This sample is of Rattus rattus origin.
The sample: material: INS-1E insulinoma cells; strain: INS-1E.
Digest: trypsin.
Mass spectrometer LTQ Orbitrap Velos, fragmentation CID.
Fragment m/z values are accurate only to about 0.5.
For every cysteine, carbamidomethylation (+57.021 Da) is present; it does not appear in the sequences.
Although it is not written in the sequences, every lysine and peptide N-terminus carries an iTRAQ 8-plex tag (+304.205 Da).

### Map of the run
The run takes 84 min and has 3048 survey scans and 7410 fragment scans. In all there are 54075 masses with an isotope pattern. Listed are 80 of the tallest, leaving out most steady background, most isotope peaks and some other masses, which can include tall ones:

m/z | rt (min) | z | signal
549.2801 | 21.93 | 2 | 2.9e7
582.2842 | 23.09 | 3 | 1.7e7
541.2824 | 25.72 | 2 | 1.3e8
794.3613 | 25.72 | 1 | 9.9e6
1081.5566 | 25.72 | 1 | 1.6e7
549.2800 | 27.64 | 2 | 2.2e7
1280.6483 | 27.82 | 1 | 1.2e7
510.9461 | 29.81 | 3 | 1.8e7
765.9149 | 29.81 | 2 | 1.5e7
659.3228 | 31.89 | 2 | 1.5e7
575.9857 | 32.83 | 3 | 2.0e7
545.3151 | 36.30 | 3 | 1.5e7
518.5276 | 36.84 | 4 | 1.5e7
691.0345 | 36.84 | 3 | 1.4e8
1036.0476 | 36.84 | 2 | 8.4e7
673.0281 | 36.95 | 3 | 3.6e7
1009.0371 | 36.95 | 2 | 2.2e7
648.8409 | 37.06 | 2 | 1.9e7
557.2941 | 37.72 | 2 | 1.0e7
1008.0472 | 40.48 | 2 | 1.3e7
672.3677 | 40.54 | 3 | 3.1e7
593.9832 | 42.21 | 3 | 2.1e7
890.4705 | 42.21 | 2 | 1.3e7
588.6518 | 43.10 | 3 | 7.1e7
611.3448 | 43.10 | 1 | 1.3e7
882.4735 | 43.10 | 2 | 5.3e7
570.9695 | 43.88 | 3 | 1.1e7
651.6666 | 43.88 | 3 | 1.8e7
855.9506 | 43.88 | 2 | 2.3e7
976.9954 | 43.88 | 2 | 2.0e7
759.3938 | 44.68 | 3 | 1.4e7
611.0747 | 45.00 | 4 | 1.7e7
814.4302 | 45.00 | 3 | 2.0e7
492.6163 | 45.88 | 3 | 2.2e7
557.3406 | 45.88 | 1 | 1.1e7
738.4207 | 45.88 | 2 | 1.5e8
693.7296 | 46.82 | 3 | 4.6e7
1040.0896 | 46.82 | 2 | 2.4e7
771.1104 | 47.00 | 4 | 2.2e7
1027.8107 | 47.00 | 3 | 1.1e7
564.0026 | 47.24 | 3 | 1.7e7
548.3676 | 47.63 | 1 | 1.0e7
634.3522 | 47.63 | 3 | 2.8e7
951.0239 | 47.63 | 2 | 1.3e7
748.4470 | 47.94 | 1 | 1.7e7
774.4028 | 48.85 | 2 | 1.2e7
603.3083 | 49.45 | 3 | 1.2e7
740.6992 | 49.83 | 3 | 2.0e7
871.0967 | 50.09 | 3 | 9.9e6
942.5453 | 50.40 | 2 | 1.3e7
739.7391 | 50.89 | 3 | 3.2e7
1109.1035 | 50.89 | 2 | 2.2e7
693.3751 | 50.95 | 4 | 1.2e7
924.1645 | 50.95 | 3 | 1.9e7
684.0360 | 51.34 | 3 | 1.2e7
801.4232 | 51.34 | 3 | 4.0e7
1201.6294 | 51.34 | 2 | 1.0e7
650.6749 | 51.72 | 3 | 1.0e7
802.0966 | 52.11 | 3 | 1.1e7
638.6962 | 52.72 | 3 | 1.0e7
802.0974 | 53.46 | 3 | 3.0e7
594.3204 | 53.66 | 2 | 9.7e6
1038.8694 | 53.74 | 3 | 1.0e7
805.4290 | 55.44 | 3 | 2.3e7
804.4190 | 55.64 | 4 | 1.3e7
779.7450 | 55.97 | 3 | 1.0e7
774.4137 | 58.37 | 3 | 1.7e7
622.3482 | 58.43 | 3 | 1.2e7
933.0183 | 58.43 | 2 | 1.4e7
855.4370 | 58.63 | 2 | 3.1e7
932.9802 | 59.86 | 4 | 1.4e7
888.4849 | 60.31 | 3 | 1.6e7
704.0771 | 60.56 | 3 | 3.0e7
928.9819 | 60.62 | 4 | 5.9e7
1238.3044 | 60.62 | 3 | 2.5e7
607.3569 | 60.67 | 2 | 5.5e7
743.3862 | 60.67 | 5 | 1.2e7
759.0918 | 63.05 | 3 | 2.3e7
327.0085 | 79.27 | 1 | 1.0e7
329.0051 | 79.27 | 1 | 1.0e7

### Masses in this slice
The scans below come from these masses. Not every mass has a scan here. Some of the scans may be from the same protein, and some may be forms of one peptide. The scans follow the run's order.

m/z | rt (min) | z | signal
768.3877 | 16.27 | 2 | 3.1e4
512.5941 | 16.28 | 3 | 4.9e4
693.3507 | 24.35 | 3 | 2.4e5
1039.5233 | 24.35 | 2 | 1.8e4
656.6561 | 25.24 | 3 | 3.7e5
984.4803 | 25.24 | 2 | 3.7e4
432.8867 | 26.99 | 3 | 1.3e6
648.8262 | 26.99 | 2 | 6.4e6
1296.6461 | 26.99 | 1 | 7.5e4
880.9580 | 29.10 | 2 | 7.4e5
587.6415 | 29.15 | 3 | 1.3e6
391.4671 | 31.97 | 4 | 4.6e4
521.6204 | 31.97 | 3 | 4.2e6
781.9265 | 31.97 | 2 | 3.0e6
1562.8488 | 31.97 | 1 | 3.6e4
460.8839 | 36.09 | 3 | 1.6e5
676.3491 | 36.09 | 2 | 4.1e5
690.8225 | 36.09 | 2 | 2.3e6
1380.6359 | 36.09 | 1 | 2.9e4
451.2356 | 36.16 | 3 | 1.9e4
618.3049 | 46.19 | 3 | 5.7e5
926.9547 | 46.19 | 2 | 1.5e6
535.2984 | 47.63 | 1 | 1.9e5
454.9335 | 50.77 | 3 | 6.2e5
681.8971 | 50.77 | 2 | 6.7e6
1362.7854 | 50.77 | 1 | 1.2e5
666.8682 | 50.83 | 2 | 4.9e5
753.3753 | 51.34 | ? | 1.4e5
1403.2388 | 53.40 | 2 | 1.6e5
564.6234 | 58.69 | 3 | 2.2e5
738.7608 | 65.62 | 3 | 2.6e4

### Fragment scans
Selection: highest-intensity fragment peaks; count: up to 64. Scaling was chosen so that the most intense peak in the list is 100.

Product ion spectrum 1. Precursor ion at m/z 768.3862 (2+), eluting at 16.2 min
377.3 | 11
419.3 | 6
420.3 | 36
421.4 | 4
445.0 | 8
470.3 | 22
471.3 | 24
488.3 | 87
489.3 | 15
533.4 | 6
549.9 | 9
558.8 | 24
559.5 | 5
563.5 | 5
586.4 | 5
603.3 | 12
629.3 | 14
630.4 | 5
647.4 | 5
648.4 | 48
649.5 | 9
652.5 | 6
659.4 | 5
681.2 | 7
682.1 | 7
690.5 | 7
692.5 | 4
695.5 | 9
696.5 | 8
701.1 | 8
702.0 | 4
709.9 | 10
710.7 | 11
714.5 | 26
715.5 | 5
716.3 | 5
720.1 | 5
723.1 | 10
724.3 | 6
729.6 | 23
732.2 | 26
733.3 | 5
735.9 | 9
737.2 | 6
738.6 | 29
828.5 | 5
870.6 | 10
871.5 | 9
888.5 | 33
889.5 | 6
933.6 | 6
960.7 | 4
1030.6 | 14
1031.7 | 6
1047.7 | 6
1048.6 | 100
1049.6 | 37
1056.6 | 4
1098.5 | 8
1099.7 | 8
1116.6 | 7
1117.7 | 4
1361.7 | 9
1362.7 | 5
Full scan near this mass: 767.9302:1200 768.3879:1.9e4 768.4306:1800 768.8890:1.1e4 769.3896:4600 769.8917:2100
Proposed sequence: DLDREDQGQR (0.99)
From: Microtubule-associated protein 1A (Map1a, P34926, Rattus norvegicus)
Fragment assignments: y(4) at 488.3, y(5) at 603.3, y(7) at 888.5, y(9) at 1116.6, y(9)^2+ at 558.8, b(1) at 420.3, b(2) at 533.4, b(3) at 648.4, b(5) at 933.6, b(6) at 1048.6, b(9) at 1361.7, y(4)-H2O at 470.3, y(4)-NH3 at 471.3, y(5)-NH3 at 586.4, y(9)-H2O at 1098.5, y(9)-NH3 at 1099.7, y(9)-H2O^2+ at 549.9, b(6)-H2O at 1030.6, b(1) isotope at 421.4, y(4) isotope at 489.3, b(3) isotope at 649.5, y(7) isotope at 889.5, b(6)-H2O isotope at 1031.7, b(6) isotope at 1049.6, y(9) isotope at 1117.7, b(9) isotope at 1362.7

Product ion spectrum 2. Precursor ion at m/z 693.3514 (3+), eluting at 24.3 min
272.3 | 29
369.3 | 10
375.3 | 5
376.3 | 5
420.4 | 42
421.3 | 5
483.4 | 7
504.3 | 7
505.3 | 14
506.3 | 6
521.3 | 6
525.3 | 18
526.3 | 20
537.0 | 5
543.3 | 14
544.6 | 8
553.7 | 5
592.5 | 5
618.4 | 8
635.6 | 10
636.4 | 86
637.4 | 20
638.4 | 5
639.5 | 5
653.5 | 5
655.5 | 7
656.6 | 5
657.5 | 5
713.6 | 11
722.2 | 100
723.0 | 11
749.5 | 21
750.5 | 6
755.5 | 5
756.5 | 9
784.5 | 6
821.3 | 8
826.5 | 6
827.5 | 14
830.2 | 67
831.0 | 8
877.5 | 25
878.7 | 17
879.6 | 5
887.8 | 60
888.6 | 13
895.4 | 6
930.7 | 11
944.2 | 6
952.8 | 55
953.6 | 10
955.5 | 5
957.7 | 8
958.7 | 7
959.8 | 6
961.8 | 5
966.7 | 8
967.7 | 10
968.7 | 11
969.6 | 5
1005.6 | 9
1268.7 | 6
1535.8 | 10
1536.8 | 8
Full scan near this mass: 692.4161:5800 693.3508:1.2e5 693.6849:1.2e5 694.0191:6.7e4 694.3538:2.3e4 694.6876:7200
Proposed sequence: DTDLQQTQATEPRDR (0.99)
From: Microtubule-associated protein 1A (Map1a, P34926, Rattus norvegicus)
Fragment assignments: y(4) at 543.3, y(12)^2+ at 722.2, y(14)^2+ at 830.2, b(1) at 420.4, b(2) at 521.3, b(3) at 636.4, b(4) at 749.5, b(5) at 877.5, b(6) at 1005.6, b(9)^2+ at 653.5, b(11) at 1535.8, b(14)^2+ at 952.8, y(4)-H2O at 525.3, y(4)-NH3 at 526.3, y(6)-H2O at 755.5, y(6)-NH3 at 756.5, y(7)-H2O at 826.5, y(8)-NH3 at 955.5, y(10)-H2O^2+ at 592.5, y(4)^2+ or y(2)-H2O at 272.3, b(1) isotope at 421.3, b(3) isotope at 637.4, b(4) isotope at 750.5, b(5) isotope at 878.7, b(11) isotope at 1536.8

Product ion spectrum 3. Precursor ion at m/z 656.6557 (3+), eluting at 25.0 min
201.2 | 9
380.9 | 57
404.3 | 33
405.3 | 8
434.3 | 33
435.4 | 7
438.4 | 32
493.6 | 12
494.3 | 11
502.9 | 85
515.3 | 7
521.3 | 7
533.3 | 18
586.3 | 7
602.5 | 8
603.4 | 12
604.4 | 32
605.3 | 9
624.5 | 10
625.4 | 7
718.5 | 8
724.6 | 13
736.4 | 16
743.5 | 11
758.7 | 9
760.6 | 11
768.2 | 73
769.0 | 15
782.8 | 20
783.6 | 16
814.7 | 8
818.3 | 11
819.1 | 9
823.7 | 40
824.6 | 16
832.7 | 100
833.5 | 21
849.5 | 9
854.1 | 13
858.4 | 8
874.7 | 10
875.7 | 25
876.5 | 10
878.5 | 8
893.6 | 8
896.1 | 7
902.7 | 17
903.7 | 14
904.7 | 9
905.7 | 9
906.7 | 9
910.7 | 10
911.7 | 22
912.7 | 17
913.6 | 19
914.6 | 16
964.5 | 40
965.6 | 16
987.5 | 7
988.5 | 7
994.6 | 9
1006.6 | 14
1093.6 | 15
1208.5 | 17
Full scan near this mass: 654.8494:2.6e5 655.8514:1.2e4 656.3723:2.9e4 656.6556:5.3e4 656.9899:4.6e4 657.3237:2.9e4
Proposed sequence: ESSQLDEDRAEAASR (0.99)
From: Serine-protein kinase ATM (Atm, A0ABK0LQX5, Rattus norvegicus)
Fragment assignments: y(4) at 404.3, y(5) at 533.3, y(6) at 604.4, y(7) at 760.6, y(7)^2+ at 380.9, y(8)^2+ at 438.4, y(9)^2+ at 502.9, y(13)^2+ at 724.6, y(14)^2+ at 768.2, b(1) at 434.3, b(2) at 521.3, b(4) at 736.4, b(5) at 849.5, b(6) at 964.5, b(7) at 1093.6, b(8) at 1208.5, b(10)^2+ at 718.5, b(11)^2+ at 782.8, b(12)^2+ at 818.3, b(13)^2+ at 854.1, y(5)-H2O at 515.3, y(6)-H2O at 586.3, y(7)-NH3 at 743.5, y(8)-NH3 at 858.4, y(9)-NH3 at 987.5, y(4) isotope at 405.3, b(1) isotope at 435.4, y(6) isotope at 605.3, b(6) isotope at 965.6

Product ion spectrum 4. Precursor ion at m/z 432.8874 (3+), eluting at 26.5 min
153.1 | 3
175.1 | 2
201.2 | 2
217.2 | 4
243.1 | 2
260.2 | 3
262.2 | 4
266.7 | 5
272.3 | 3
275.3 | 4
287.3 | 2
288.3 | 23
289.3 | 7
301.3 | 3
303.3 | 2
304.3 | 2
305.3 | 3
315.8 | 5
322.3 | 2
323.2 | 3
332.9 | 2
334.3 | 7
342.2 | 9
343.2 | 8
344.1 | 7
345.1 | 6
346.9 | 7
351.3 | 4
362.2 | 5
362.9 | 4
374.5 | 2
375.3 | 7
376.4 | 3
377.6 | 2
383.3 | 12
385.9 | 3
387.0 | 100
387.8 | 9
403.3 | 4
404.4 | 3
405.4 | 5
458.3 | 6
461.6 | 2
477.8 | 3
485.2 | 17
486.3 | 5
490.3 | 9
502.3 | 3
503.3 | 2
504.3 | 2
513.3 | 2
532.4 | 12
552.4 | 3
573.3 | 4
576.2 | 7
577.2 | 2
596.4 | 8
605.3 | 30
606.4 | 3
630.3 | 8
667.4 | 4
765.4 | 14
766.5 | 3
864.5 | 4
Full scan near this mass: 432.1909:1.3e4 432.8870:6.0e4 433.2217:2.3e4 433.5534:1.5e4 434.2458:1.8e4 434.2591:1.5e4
Proposed sequence: QVCDDISR (0.99)
From: Steroid receptor RNA activator 1 (Sra1, Q6QGW5, Rattus norvegicus)
Fragment assignments: y(1) at 175.1, y(2) at 262.2, y(3) at 375.3, y(4) at 490.3, y(5) at 605.3, y(5)^2+ at 303.3, y(6) at 765.4, y(6)^2+ at 383.3, y(7) at 864.5, b(2) at 532.4, y(5) isotope at 606.4, y(6) isotope at 766.5

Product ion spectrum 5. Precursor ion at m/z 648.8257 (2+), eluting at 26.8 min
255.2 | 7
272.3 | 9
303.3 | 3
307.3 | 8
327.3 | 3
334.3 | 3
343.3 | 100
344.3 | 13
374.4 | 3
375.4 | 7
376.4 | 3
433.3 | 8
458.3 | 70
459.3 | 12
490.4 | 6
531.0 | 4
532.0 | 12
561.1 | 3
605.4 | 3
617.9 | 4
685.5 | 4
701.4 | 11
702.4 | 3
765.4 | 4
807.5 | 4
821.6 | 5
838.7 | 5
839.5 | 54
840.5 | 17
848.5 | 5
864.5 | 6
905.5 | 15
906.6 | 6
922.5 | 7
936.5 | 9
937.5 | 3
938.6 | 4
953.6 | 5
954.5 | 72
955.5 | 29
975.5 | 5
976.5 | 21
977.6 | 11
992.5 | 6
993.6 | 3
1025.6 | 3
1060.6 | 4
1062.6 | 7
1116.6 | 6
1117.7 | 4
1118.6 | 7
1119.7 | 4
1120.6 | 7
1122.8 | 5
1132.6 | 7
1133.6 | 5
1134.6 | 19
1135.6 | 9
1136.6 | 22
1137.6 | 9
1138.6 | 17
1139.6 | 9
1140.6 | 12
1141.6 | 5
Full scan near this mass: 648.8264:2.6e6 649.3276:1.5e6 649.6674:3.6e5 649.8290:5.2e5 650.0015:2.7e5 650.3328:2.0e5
Same neutral mass as scan 4, in a different charge state and at about the same time. Recurring here: scan 4's y(3), y(4), y(5), y(5)^2+, y(6) and y(7).
Proposed sequence: QVCDDISR (0.90)
From: Steroid receptor RNA activator 1 (Sra1, Q6QGW5, Rattus norvegicus)
Fragment assignments: y(3) at 375.4, y(4) at 490.4, y(5) at 605.4, y(5)^2+ at 303.3, y(6) at 765.4, y(7) at 864.5, b(1) at 433.3, b(4) at 807.5, b(5) at 922.5, b(5)-NH3 at 905.5, b(5)-NH3 isotope at 906.6

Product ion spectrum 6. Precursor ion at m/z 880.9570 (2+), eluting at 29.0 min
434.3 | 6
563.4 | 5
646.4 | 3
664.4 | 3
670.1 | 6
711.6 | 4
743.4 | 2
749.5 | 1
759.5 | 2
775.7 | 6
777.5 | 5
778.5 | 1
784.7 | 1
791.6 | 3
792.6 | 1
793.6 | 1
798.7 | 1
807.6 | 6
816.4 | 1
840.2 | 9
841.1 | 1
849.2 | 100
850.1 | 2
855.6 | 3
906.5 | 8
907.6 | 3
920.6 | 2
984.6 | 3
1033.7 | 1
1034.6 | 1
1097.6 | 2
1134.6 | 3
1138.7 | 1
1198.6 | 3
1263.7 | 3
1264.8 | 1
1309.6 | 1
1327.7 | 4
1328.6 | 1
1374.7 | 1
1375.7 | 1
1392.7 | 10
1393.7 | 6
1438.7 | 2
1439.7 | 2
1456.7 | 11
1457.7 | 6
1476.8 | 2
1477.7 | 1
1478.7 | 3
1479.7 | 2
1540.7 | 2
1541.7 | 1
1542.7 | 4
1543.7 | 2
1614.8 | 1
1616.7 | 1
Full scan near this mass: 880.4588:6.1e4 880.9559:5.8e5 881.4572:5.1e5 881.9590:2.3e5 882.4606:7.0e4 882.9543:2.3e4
Proposed sequence: EETIEKM[Oxidation]QE (0.90)
From: Large ribosomal subunit protein uL24 (Rpl26, P12749, Rattus norvegicus)
Fragment assignments: y(4) at 855.6, y(5) at 984.6, y(7) at 1198.6, y(8) at 1327.7, b(1) at 434.3, b(2) at 563.4, b(3) at 664.4, b(4) at 777.5, b(5) at 906.5, b(6)^2+ at 670.1, b(8)^2+ at 807.6, b(3)-H2O at 646.4, b(4)-H2O at 759.5, b(4) isotope at 778.5, b(5) isotope at 907.6, y(8) isotope at 1328.6

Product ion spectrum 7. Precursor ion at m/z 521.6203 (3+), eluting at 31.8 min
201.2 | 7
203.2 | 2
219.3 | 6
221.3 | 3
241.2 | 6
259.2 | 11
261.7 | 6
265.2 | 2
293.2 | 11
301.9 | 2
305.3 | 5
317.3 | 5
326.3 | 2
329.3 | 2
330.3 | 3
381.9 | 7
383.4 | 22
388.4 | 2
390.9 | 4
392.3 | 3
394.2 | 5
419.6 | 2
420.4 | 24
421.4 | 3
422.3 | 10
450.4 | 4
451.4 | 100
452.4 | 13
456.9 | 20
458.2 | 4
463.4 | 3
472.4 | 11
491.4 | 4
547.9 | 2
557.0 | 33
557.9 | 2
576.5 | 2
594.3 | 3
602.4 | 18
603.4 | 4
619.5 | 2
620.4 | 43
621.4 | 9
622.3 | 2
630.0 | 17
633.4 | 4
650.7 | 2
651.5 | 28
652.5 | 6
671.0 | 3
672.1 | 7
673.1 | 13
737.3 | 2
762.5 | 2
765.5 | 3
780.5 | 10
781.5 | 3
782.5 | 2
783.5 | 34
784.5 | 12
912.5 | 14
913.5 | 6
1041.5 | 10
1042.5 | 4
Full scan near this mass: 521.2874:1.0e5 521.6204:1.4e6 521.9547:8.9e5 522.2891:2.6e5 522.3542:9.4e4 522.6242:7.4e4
Proposed sequence: DVTYEEAK (0.99)
From: Ras-related protein Rab-14 (Rab14, P61107, Rattus norvegicus)
Fragment assignments: y(1) at 451.4, y(2)^2+ at 261.7, y(3) at 651.5, y(3)^2+ at 326.3, y(4) at 780.5, y(4)^2+ at 390.9, y(5)^2+ at 472.4, b(1) at 420.4, b(3) at 620.4, b(4) at 783.5, b(5) at 912.5, b(5)^2+ at 456.9, b(6) at 1041.5, b(7)^2+ at 557.0, y(3)-H2O at 633.4, y(4)-H2O at 762.5, b(3)-H2O at 602.4, b(4)-H2O at 765.5, b(4)-H2O^2+ at 383.4, a(2) at 491.4, b(1) isotope at 421.4, y(1) isotope at 452.4, b(3)-H2O isotope at 603.4, b(3) isotope at 621.4, y(3) isotope at 652.5, y(4) isotope at 781.5, b(4) isotope at 784.5, b(5) isotope at 913.5, b(6) isotope at 1042.5

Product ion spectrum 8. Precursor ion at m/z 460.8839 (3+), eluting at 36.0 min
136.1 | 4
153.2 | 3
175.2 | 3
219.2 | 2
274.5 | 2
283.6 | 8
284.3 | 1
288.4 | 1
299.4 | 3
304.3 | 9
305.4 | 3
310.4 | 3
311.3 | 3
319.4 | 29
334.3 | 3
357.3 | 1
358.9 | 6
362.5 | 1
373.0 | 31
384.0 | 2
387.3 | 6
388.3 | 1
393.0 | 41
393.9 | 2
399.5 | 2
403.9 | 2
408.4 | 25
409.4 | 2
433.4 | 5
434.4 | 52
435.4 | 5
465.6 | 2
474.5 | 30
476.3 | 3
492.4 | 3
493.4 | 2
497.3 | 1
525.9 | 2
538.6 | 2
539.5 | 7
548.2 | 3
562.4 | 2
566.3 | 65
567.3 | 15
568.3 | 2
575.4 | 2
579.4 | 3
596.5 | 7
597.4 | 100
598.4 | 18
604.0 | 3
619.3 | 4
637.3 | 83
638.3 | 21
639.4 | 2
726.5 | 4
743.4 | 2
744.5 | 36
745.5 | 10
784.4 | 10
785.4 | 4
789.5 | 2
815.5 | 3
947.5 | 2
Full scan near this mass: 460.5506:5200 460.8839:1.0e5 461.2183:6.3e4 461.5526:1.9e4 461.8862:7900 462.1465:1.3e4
Proposed sequence: EYFADM[Oxidation]ER (0.99)
From: a variant or close relative of DNA topoisomerase 2-alpha (Top2a, P41516, Rattus norvegicus)
Fragment assignments: y(1) at 175.2, y(2) at 304.3, y(4) at 566.3, y(4)^2+ at 283.6, y(5) at 637.3, y(5)^2+ at 319.4, y(6) at 784.4, y(6)^2+ at 393.0, y(7)^2+ at 474.5, b(1) at 434.4, b(2) at 597.4, b(3) at 744.5, b(3)^2+ at 373.0, b(4) at 815.5, b(4)^2+ at 408.4, b(6)^2+ at 539.5, b(7)^2+ at 604.0, y(5)-H2O at 619.3, b(2)-H2O at 579.4, b(3)-H2O at 726.5, immonium Y at 136.1, b(1) isotope at 435.4, y(4) isotope at 567.3, b(2) isotope at 598.4, y(5) isotope at 638.3, b(3) isotope at 745.5, y(6) isotope at 785.4

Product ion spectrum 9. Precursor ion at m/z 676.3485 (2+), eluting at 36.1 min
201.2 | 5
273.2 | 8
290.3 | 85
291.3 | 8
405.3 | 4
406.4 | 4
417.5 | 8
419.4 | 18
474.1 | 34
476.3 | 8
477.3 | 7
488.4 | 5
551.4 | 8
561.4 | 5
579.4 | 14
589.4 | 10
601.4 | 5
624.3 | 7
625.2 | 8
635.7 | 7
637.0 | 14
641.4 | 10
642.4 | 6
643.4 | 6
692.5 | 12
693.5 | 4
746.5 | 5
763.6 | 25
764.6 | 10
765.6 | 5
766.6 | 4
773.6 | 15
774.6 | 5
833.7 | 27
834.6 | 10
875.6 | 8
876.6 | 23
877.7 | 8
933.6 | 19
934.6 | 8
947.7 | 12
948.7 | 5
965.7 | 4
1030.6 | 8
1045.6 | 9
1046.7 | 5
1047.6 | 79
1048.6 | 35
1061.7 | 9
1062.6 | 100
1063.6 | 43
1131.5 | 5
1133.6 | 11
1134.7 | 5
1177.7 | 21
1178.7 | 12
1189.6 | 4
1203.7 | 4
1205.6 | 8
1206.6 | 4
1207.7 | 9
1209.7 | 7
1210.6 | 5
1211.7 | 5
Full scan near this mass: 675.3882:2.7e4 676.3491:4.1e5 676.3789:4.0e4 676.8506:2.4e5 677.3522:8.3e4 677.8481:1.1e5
Proposed sequence: NCLALADDR (0.99)
From: Core histone macro-H2A.1 (Macroh2a1, Q02874, Rattus norvegicus)
Fragment assignments: y(2) at 290.3, y(3) at 405.3, y(4) at 476.3, y(5) at 589.4, y(7) at 773.6, y(8) at 933.6, b(1) at 419.4, b(2) at 579.4, b(3) at 692.5, b(4) at 763.6, b(5) at 876.6, b(6) at 947.7, b(7) at 1062.6, b(8) at 1177.7, y(2)-NH3 at 273.2, b(2)-H2O at 561.4, b(4)-NH3 at 746.5, b(7)-NH3 at 1045.6, a(2) at 551.4, b(3) isotope at 693.5, b(4) isotope at 764.6, y(7) isotope at 774.6, b(5) isotope at 877.7, y(8) isotope at 934.6, b(6) isotope at 948.7, b(7)-NH3 isotope at 1046.7, b(7) isotope at 1063.6, b(8) isotope at 1178.7

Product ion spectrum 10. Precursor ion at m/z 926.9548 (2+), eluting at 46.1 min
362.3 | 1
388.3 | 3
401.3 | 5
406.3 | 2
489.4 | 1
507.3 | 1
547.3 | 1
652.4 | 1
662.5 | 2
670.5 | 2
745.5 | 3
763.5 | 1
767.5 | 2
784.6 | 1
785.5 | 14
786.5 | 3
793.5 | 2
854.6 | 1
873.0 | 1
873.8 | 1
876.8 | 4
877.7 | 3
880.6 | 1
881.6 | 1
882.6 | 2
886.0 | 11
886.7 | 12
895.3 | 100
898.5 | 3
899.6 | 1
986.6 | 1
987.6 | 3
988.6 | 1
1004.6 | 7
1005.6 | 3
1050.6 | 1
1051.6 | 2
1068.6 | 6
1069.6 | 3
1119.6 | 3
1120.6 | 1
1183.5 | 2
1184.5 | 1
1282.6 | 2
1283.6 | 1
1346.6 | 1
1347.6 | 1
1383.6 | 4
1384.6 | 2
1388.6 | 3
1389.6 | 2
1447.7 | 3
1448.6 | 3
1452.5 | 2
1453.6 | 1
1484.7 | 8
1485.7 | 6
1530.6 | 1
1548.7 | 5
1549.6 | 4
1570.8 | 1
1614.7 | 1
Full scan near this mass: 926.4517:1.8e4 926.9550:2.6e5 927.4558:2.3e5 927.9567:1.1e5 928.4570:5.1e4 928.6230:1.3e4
Proposed sequence: TTYDQM[Oxidation]YNDLLR (0.99)
From: RNA polymerase II subunit A C-terminal domain phosphatase SSU72 (Ssu72, Q4KLK9, Rattus norvegicus)
Fragment assignments: y(3) at 401.3, y(8) at 1068.6, y(11) at 1447.7, b(4) at 785.5, b(9) at 1452.5, y(6)-H2O^2+ at 388.3, y(8)-NH3 at 1051.6, b(5)-H2O at 895.3, b(10)-NH3 at 1548.7, b(4) isotope at 786.5, y(8) isotope at 1069.6, y(11) isotope at 1448.6, b(9) isotope at 1453.6, b(10)-NH3 isotope at 1549.6

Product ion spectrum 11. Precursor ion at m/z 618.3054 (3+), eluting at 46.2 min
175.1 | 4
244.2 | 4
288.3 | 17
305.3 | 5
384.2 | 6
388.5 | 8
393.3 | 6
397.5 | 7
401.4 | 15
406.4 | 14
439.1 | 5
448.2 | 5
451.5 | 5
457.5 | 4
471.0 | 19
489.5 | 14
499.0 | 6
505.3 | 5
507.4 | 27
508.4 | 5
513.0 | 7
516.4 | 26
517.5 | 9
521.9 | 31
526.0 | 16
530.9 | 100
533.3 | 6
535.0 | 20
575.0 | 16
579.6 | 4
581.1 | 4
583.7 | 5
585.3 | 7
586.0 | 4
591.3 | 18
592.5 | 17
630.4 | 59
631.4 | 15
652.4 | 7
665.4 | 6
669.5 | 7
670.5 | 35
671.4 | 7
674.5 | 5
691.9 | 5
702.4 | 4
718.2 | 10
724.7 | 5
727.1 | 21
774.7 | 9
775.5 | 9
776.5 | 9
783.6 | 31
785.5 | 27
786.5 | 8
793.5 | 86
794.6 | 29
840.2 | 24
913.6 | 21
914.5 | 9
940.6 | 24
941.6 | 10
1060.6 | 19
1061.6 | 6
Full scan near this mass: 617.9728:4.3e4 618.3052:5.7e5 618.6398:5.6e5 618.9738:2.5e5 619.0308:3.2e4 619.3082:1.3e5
Proposed sequence: TTYDQM[Oxidation]YNDLLR (0.99)
From: RNA polymerase II subunit A C-terminal domain phosphatase SSU72 (Ssu72, Q4KLK9, Rattus norvegicus)
Fragment assignments: y(1) at 175.1, y(2) at 288.3, y(3) at 401.4, y(4) at 516.4, y(5) at 630.4, y(6) at 793.5, y(6)^2+ at 397.5, y(7) at 940.6, y(7)^2+ at 471.0, y(8)^2+ at 535.0, y(11)^2+ at 724.7, b(1) at 406.4, b(2) at 507.4, b(3) at 670.5, b(4) at 785.5, b(5) at 913.6, b(6) at 1060.6, b(6)^2+ at 530.9, b(8)^2+ at 669.5, b(9)^2+ at 727.1, b(10)^2+ at 783.6, b(11)^2+ at 840.2, y(6)-H2O at 775.5, y(6)-H2O^2+ at 388.5, y(8)-H2O^2+ at 526.0, b(3)-H2O at 652.4, b(6)-H2O^2+ at 521.9, b(2) isotope at 508.4, y(4) isotope at 517.5, y(5) isotope at 631.4, b(3) isotope at 671.4, b(4) isotope at 786.5, y(6) isotope at 794.6, b(5) isotope at 914.5, y(7) isotope at 941.6, b(6) isotope at 1061.6

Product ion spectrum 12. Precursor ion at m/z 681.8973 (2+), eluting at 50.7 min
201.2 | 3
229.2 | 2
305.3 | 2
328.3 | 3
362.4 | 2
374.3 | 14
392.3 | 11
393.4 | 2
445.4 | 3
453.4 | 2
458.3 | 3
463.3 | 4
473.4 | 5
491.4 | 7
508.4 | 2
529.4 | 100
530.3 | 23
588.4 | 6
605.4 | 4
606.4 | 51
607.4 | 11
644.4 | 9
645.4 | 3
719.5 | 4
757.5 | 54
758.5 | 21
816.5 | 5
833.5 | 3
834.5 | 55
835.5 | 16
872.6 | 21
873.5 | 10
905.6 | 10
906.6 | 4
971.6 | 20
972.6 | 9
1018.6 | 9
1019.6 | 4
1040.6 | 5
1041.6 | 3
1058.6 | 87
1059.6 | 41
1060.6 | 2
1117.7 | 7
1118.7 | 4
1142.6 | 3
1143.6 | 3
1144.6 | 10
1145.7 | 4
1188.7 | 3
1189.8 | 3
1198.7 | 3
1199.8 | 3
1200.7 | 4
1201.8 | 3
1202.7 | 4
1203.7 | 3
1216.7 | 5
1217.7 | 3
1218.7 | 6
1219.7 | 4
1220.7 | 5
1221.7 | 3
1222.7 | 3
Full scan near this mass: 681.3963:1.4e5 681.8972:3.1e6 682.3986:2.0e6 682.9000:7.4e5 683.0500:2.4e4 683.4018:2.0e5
Proposed sequence: SVDLDALVAR (0.99)
From: CD2-associated protein (Cd2ap, F1LRS8, Rattus norvegicus)
Fragment assignments: y(4) at 458.3, y(5) at 529.4, y(6) at 644.4, y(7) at 757.5, y(8) at 872.6, y(9) at 971.6, b(1) at 392.3, b(2) at 491.4, b(3) at 606.4, b(4) at 719.5, b(5) at 834.5, b(6) at 905.6, b(7) at 1018.6, b(8) at 1117.7, b(9) at 1188.7, y(2)-NH3 at 229.2, y(3)-NH3 at 328.3, b(2)-H2O at 473.4, b(3)-H2O at 588.4, b(5)-H2O at 816.5, b(1) isotope at 393.4, y(5) isotope at 530.3, b(3) isotope at 607.4, y(6) isotope at 645.4, y(7) isotope at 758.5, b(5) isotope at 835.5, y(8) isotope at 873.5, b(6) isotope at 906.6, y(9) isotope at 972.6, b(7) isotope at 1019.6, b(8) isotope at 1118.7, b(9) isotope at 1189.8

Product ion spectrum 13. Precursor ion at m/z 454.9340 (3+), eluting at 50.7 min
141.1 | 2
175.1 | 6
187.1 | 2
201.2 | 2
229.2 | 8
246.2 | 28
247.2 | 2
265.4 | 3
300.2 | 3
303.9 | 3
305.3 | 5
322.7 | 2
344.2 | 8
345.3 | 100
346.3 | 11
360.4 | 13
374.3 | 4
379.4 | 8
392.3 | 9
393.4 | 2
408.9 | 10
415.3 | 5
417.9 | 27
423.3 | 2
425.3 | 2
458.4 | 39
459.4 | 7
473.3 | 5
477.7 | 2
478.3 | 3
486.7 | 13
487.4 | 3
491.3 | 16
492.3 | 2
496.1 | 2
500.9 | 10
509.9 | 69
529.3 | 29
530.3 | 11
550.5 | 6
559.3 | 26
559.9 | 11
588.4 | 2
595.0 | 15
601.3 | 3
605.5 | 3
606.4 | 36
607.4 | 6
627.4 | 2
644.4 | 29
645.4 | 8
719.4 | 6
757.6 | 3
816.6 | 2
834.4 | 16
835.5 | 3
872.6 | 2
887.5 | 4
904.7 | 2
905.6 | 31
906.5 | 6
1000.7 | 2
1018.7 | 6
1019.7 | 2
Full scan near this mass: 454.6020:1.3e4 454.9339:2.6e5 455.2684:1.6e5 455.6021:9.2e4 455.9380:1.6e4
The same neutral mass as scan 12, in a different charge state and at about the same time. Shared peaks include scan 12's b(5), b(6), b(7), y(4), y(5), y(6), y(7) and y(8).
Proposed sequence: SVDLDALVAR (0.99)
From: CD2-associated protein (Cd2ap, F1LRS8, Rattus norvegicus)
Fragment assignments: y(1) at 175.1, y(2) at 246.2, y(3) at 345.3, y(4) at 458.4, y(5) at 529.3, y(5)^2+ at 265.4, y(6) at 644.4, y(7) at 757.6, y(7)^2+ at 379.4, y(8) at 872.6, y(9)^2+ at 486.7, b(1) at 392.3, b(2) at 491.3, b(3) at 606.4, b(4) at 719.4, b(4)^2+ at 360.4, b(5) at 834.4, b(5)^2+ at 417.9, b(6) at 905.6, b(7) at 1018.7, b(7)^2+ at 509.9, b(8)^2+ at 559.3, b(9)^2+ at 595.0, y(2)-NH3 at 229.2, b(2)-H2O at 473.3, b(5)-H2O^2+ at 408.9, b(6)-H2O at 887.5, b(7)-H2O^2+ at 500.9, b(8)-H2O^2+ at 550.5, b(1) isotope at 393.4, y(4) isotope at 459.4, b(2) isotope at 492.3, y(5) isotope at 530.3, b(3) isotope at 607.4, y(6) isotope at 645.4, b(5) isotope at 835.5, b(6) isotope at 906.5, b(7) isotope at 1019.7

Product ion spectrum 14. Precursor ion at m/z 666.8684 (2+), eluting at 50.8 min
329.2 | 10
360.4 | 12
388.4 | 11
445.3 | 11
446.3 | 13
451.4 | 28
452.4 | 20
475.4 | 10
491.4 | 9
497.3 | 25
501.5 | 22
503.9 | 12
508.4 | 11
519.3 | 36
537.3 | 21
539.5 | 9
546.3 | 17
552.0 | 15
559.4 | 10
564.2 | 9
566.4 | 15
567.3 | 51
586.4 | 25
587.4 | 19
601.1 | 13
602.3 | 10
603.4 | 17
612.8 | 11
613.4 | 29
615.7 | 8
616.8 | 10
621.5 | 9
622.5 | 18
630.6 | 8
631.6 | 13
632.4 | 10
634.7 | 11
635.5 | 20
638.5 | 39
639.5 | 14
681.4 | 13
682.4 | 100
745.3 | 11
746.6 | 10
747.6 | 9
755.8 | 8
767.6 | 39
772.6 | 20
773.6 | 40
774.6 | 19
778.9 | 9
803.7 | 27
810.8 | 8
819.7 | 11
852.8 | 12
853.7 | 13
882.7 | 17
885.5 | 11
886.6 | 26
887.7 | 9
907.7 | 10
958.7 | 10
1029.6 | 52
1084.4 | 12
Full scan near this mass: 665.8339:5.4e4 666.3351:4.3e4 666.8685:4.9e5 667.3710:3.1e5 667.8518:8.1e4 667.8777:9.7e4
Proposed sequence: unidentified

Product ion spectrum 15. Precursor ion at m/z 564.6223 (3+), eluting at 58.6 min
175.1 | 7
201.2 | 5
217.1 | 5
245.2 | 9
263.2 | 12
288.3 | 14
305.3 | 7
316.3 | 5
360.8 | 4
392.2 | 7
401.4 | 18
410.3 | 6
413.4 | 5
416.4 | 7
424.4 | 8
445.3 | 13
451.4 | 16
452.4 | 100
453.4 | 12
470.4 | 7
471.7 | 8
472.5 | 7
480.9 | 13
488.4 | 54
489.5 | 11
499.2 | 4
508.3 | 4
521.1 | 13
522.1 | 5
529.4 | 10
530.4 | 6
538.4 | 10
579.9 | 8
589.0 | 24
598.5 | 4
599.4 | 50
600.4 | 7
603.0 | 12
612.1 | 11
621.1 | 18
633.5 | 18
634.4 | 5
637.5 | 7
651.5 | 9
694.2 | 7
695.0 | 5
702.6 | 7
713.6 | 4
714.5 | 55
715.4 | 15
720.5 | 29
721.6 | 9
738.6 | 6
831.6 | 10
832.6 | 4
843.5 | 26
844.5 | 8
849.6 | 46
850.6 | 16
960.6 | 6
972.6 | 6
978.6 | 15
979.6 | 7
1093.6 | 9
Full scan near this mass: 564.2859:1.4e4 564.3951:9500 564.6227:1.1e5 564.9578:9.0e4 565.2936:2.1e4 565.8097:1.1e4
Proposed sequence: FFDEES[Dehydrated]YSLLR (0.85) / something else (0.15)
From: Translocon-associated protein subunit delta (Ssr4, Q07984, Rattus norvegicus)
Fragment assignments: y(1) at 175.1, y(2) at 288.3, y(3) at 401.4, y(3)^2+ at 201.2, y(4) at 488.4, y(5) at 651.5, y(6) at 720.5, y(6)^2+ at 360.8, y(7) at 849.6, y(8) at 978.6, y(9) at 1093.6, y(10)^2+ at 621.1, b(1) at 452.4, b(2) at 599.4, b(3) at 714.5, b(4) at 843.5, b(5) at 972.6, b(7)^2+ at 603.0, y(4)-H2O at 470.4, y(5)-H2O at 633.5, y(7)-H2O at 831.6, y(7)-H2O^2+ at 416.4, y(8)-H2O at 960.6, y(8)-H2O^2+ at 480.9, y(9)-H2O^2+ at 538.4, y(10)-H2O^2+ at 612.1, b(8)-H2O^2+ at 637.5, a(1) at 424.4, b(1) isotope at 453.4, y(4) isotope at 489.5, b(2) isotope at 600.4, b(3) isotope at 715.4, y(6) isotope at 721.6, b(4) isotope at 844.5, y(7) isotope at 850.6, y(8) isotope at 979.6

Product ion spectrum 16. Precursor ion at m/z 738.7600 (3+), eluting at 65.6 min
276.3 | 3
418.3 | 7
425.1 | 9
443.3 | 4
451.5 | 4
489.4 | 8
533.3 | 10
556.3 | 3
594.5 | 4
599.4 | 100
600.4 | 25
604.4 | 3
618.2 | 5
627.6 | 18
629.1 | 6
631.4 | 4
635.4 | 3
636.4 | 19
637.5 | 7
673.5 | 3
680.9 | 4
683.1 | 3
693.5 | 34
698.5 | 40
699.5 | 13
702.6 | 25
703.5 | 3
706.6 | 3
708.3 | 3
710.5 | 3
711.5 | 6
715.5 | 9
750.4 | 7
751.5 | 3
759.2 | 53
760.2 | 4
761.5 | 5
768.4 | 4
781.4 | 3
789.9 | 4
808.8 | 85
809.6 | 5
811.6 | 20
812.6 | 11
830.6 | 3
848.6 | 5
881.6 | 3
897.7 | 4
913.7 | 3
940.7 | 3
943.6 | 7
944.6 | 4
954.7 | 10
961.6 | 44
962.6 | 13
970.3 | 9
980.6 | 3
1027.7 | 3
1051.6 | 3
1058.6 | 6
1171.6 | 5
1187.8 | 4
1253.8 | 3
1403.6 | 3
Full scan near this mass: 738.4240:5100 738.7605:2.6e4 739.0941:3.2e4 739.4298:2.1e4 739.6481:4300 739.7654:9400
Proposed sequence: LAFPDLPESELVPLITR (0.99)
From: Arf-GAP with dual PH domain-containing protein 2 (Adap2, Q9JK15, Rattus norvegicus)
Fragment assignments: y(2) at 276.3, y(5) at 599.4, y(6) at 698.5, y(7) at 811.6, y(8) at 940.7, y(9) at 1027.7, y(11) at 1253.8, y(11)^2+ at 627.6, y(14)^2+ at 789.9, b(1) at 418.3, b(2) at 489.4, b(3) at 636.4, b(5) at 848.6, b(5)^2+ at 425.1, b(6) at 961.6, b(7) at 1058.6, b(8) at 1187.8, b(8)^2+ at 594.5, b(10)^2+ at 702.6, b(11)^2+ at 759.2, b(12)^2+ at 808.8, b(14)^2+ at 913.7, b(15)^2+ at 970.3, b(4)-H2O at 715.5, b(6)-H2O at 943.6, b(10)-H2O^2+ at 693.5, y(5) isotope at 600.4, b(3) isotope at 637.5, y(6) isotope at 699.5, y(7) isotope at 812.6, b(6)-H2O isotope at 944.6, b(6) isotope at 962.6

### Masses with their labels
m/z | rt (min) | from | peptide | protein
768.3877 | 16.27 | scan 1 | DLDREDQGQR | Map1a
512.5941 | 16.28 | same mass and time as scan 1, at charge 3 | DLDREDQGQR | Map1a
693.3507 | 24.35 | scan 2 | DTDLQQTQATEPRDR | Map1a
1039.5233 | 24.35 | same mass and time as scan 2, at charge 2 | DTDLQQTQATEPRDR | Map1a
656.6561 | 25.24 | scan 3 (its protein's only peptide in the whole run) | ESSQLDEDRAEAASR | Atm (rests on one peptide)
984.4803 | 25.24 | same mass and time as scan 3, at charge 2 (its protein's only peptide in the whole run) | ESSQLDEDRAEAASR | Atm (rests on one peptide)
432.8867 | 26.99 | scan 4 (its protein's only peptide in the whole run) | QVCDDISR | Sra1 (rests on one peptide)
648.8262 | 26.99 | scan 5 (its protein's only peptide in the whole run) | QVCDDISR | Sra1 (rests on one peptide)
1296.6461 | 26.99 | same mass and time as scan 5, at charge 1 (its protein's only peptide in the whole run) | QVCDDISR | Sra1 (rests on one peptide)
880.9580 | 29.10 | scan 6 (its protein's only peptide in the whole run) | EETIEKM[Oxidation]QE | Rpl26 (rests on one peptide)
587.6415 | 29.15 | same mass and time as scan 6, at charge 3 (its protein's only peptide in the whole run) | EETIEKM[Oxidation]QE | Rpl26 (rests on one peptide)
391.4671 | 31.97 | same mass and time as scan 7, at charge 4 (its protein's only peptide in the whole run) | DVTYEEAK | Rab14 (rests on one peptide)
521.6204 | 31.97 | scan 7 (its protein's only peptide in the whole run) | DVTYEEAK | Rab14 (rests on one peptide)
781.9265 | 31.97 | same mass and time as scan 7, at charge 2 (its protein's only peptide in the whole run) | DVTYEEAK | Rab14 (rests on one peptide)
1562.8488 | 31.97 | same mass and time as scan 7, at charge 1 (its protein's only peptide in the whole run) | DVTYEEAK | Rab14 (rests on one peptide)
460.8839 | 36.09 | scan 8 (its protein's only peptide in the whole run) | EYFADM[Oxidation]ER | a variant or close relative of Top2a (rests on one peptide)
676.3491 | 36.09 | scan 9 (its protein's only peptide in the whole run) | NCLALADDR | Macroh2a1 (rests on one peptide)
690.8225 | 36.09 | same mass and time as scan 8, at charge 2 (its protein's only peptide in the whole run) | EYFADM[Oxidation]ER | a variant or close relative of Top2a (rests on one peptide)
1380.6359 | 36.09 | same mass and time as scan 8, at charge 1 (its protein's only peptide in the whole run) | EYFADM[Oxidation]ER | a variant or close relative of Top2a (rests on one peptide)
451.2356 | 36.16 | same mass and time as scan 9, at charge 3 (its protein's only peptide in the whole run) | NCLALADDR | Macroh2a1 (rests on one peptide)
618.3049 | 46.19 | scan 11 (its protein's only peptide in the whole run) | TTYDQM[Oxidation]YNDLLR | Ssu72 (rests on one peptide)
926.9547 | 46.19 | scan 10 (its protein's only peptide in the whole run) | TTYDQM[Oxidation]YNDLLR | Ssu72 (rests on one peptide)
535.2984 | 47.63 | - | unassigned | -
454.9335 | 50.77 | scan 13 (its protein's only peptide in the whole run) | SVDLDALVAR | Cd2ap (rests on one peptide)
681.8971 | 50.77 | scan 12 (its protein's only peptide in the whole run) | SVDLDALVAR | Cd2ap (rests on one peptide)
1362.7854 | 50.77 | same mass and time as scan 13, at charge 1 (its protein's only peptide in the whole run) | SVDLDALVAR | Cd2ap (rests on one peptide)
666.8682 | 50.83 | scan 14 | unassigned | -
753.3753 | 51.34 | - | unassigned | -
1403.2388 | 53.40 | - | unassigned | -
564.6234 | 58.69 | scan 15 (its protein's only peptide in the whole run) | FFDEES[Dehydrated]YSLLR | Ssr4 (rests on one peptide)
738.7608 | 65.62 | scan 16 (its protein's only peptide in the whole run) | LAFPDLPESELVPLITR | Adap2 (rests on one peptide)

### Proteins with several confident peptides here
- Scans 1 and 2: 2 peptides of Microtubule-associated protein 1A (Map1a, P34926, Rattus norvegicus). These scans cover residues 1402-1411 and 1426-1440 of its 2774 residues.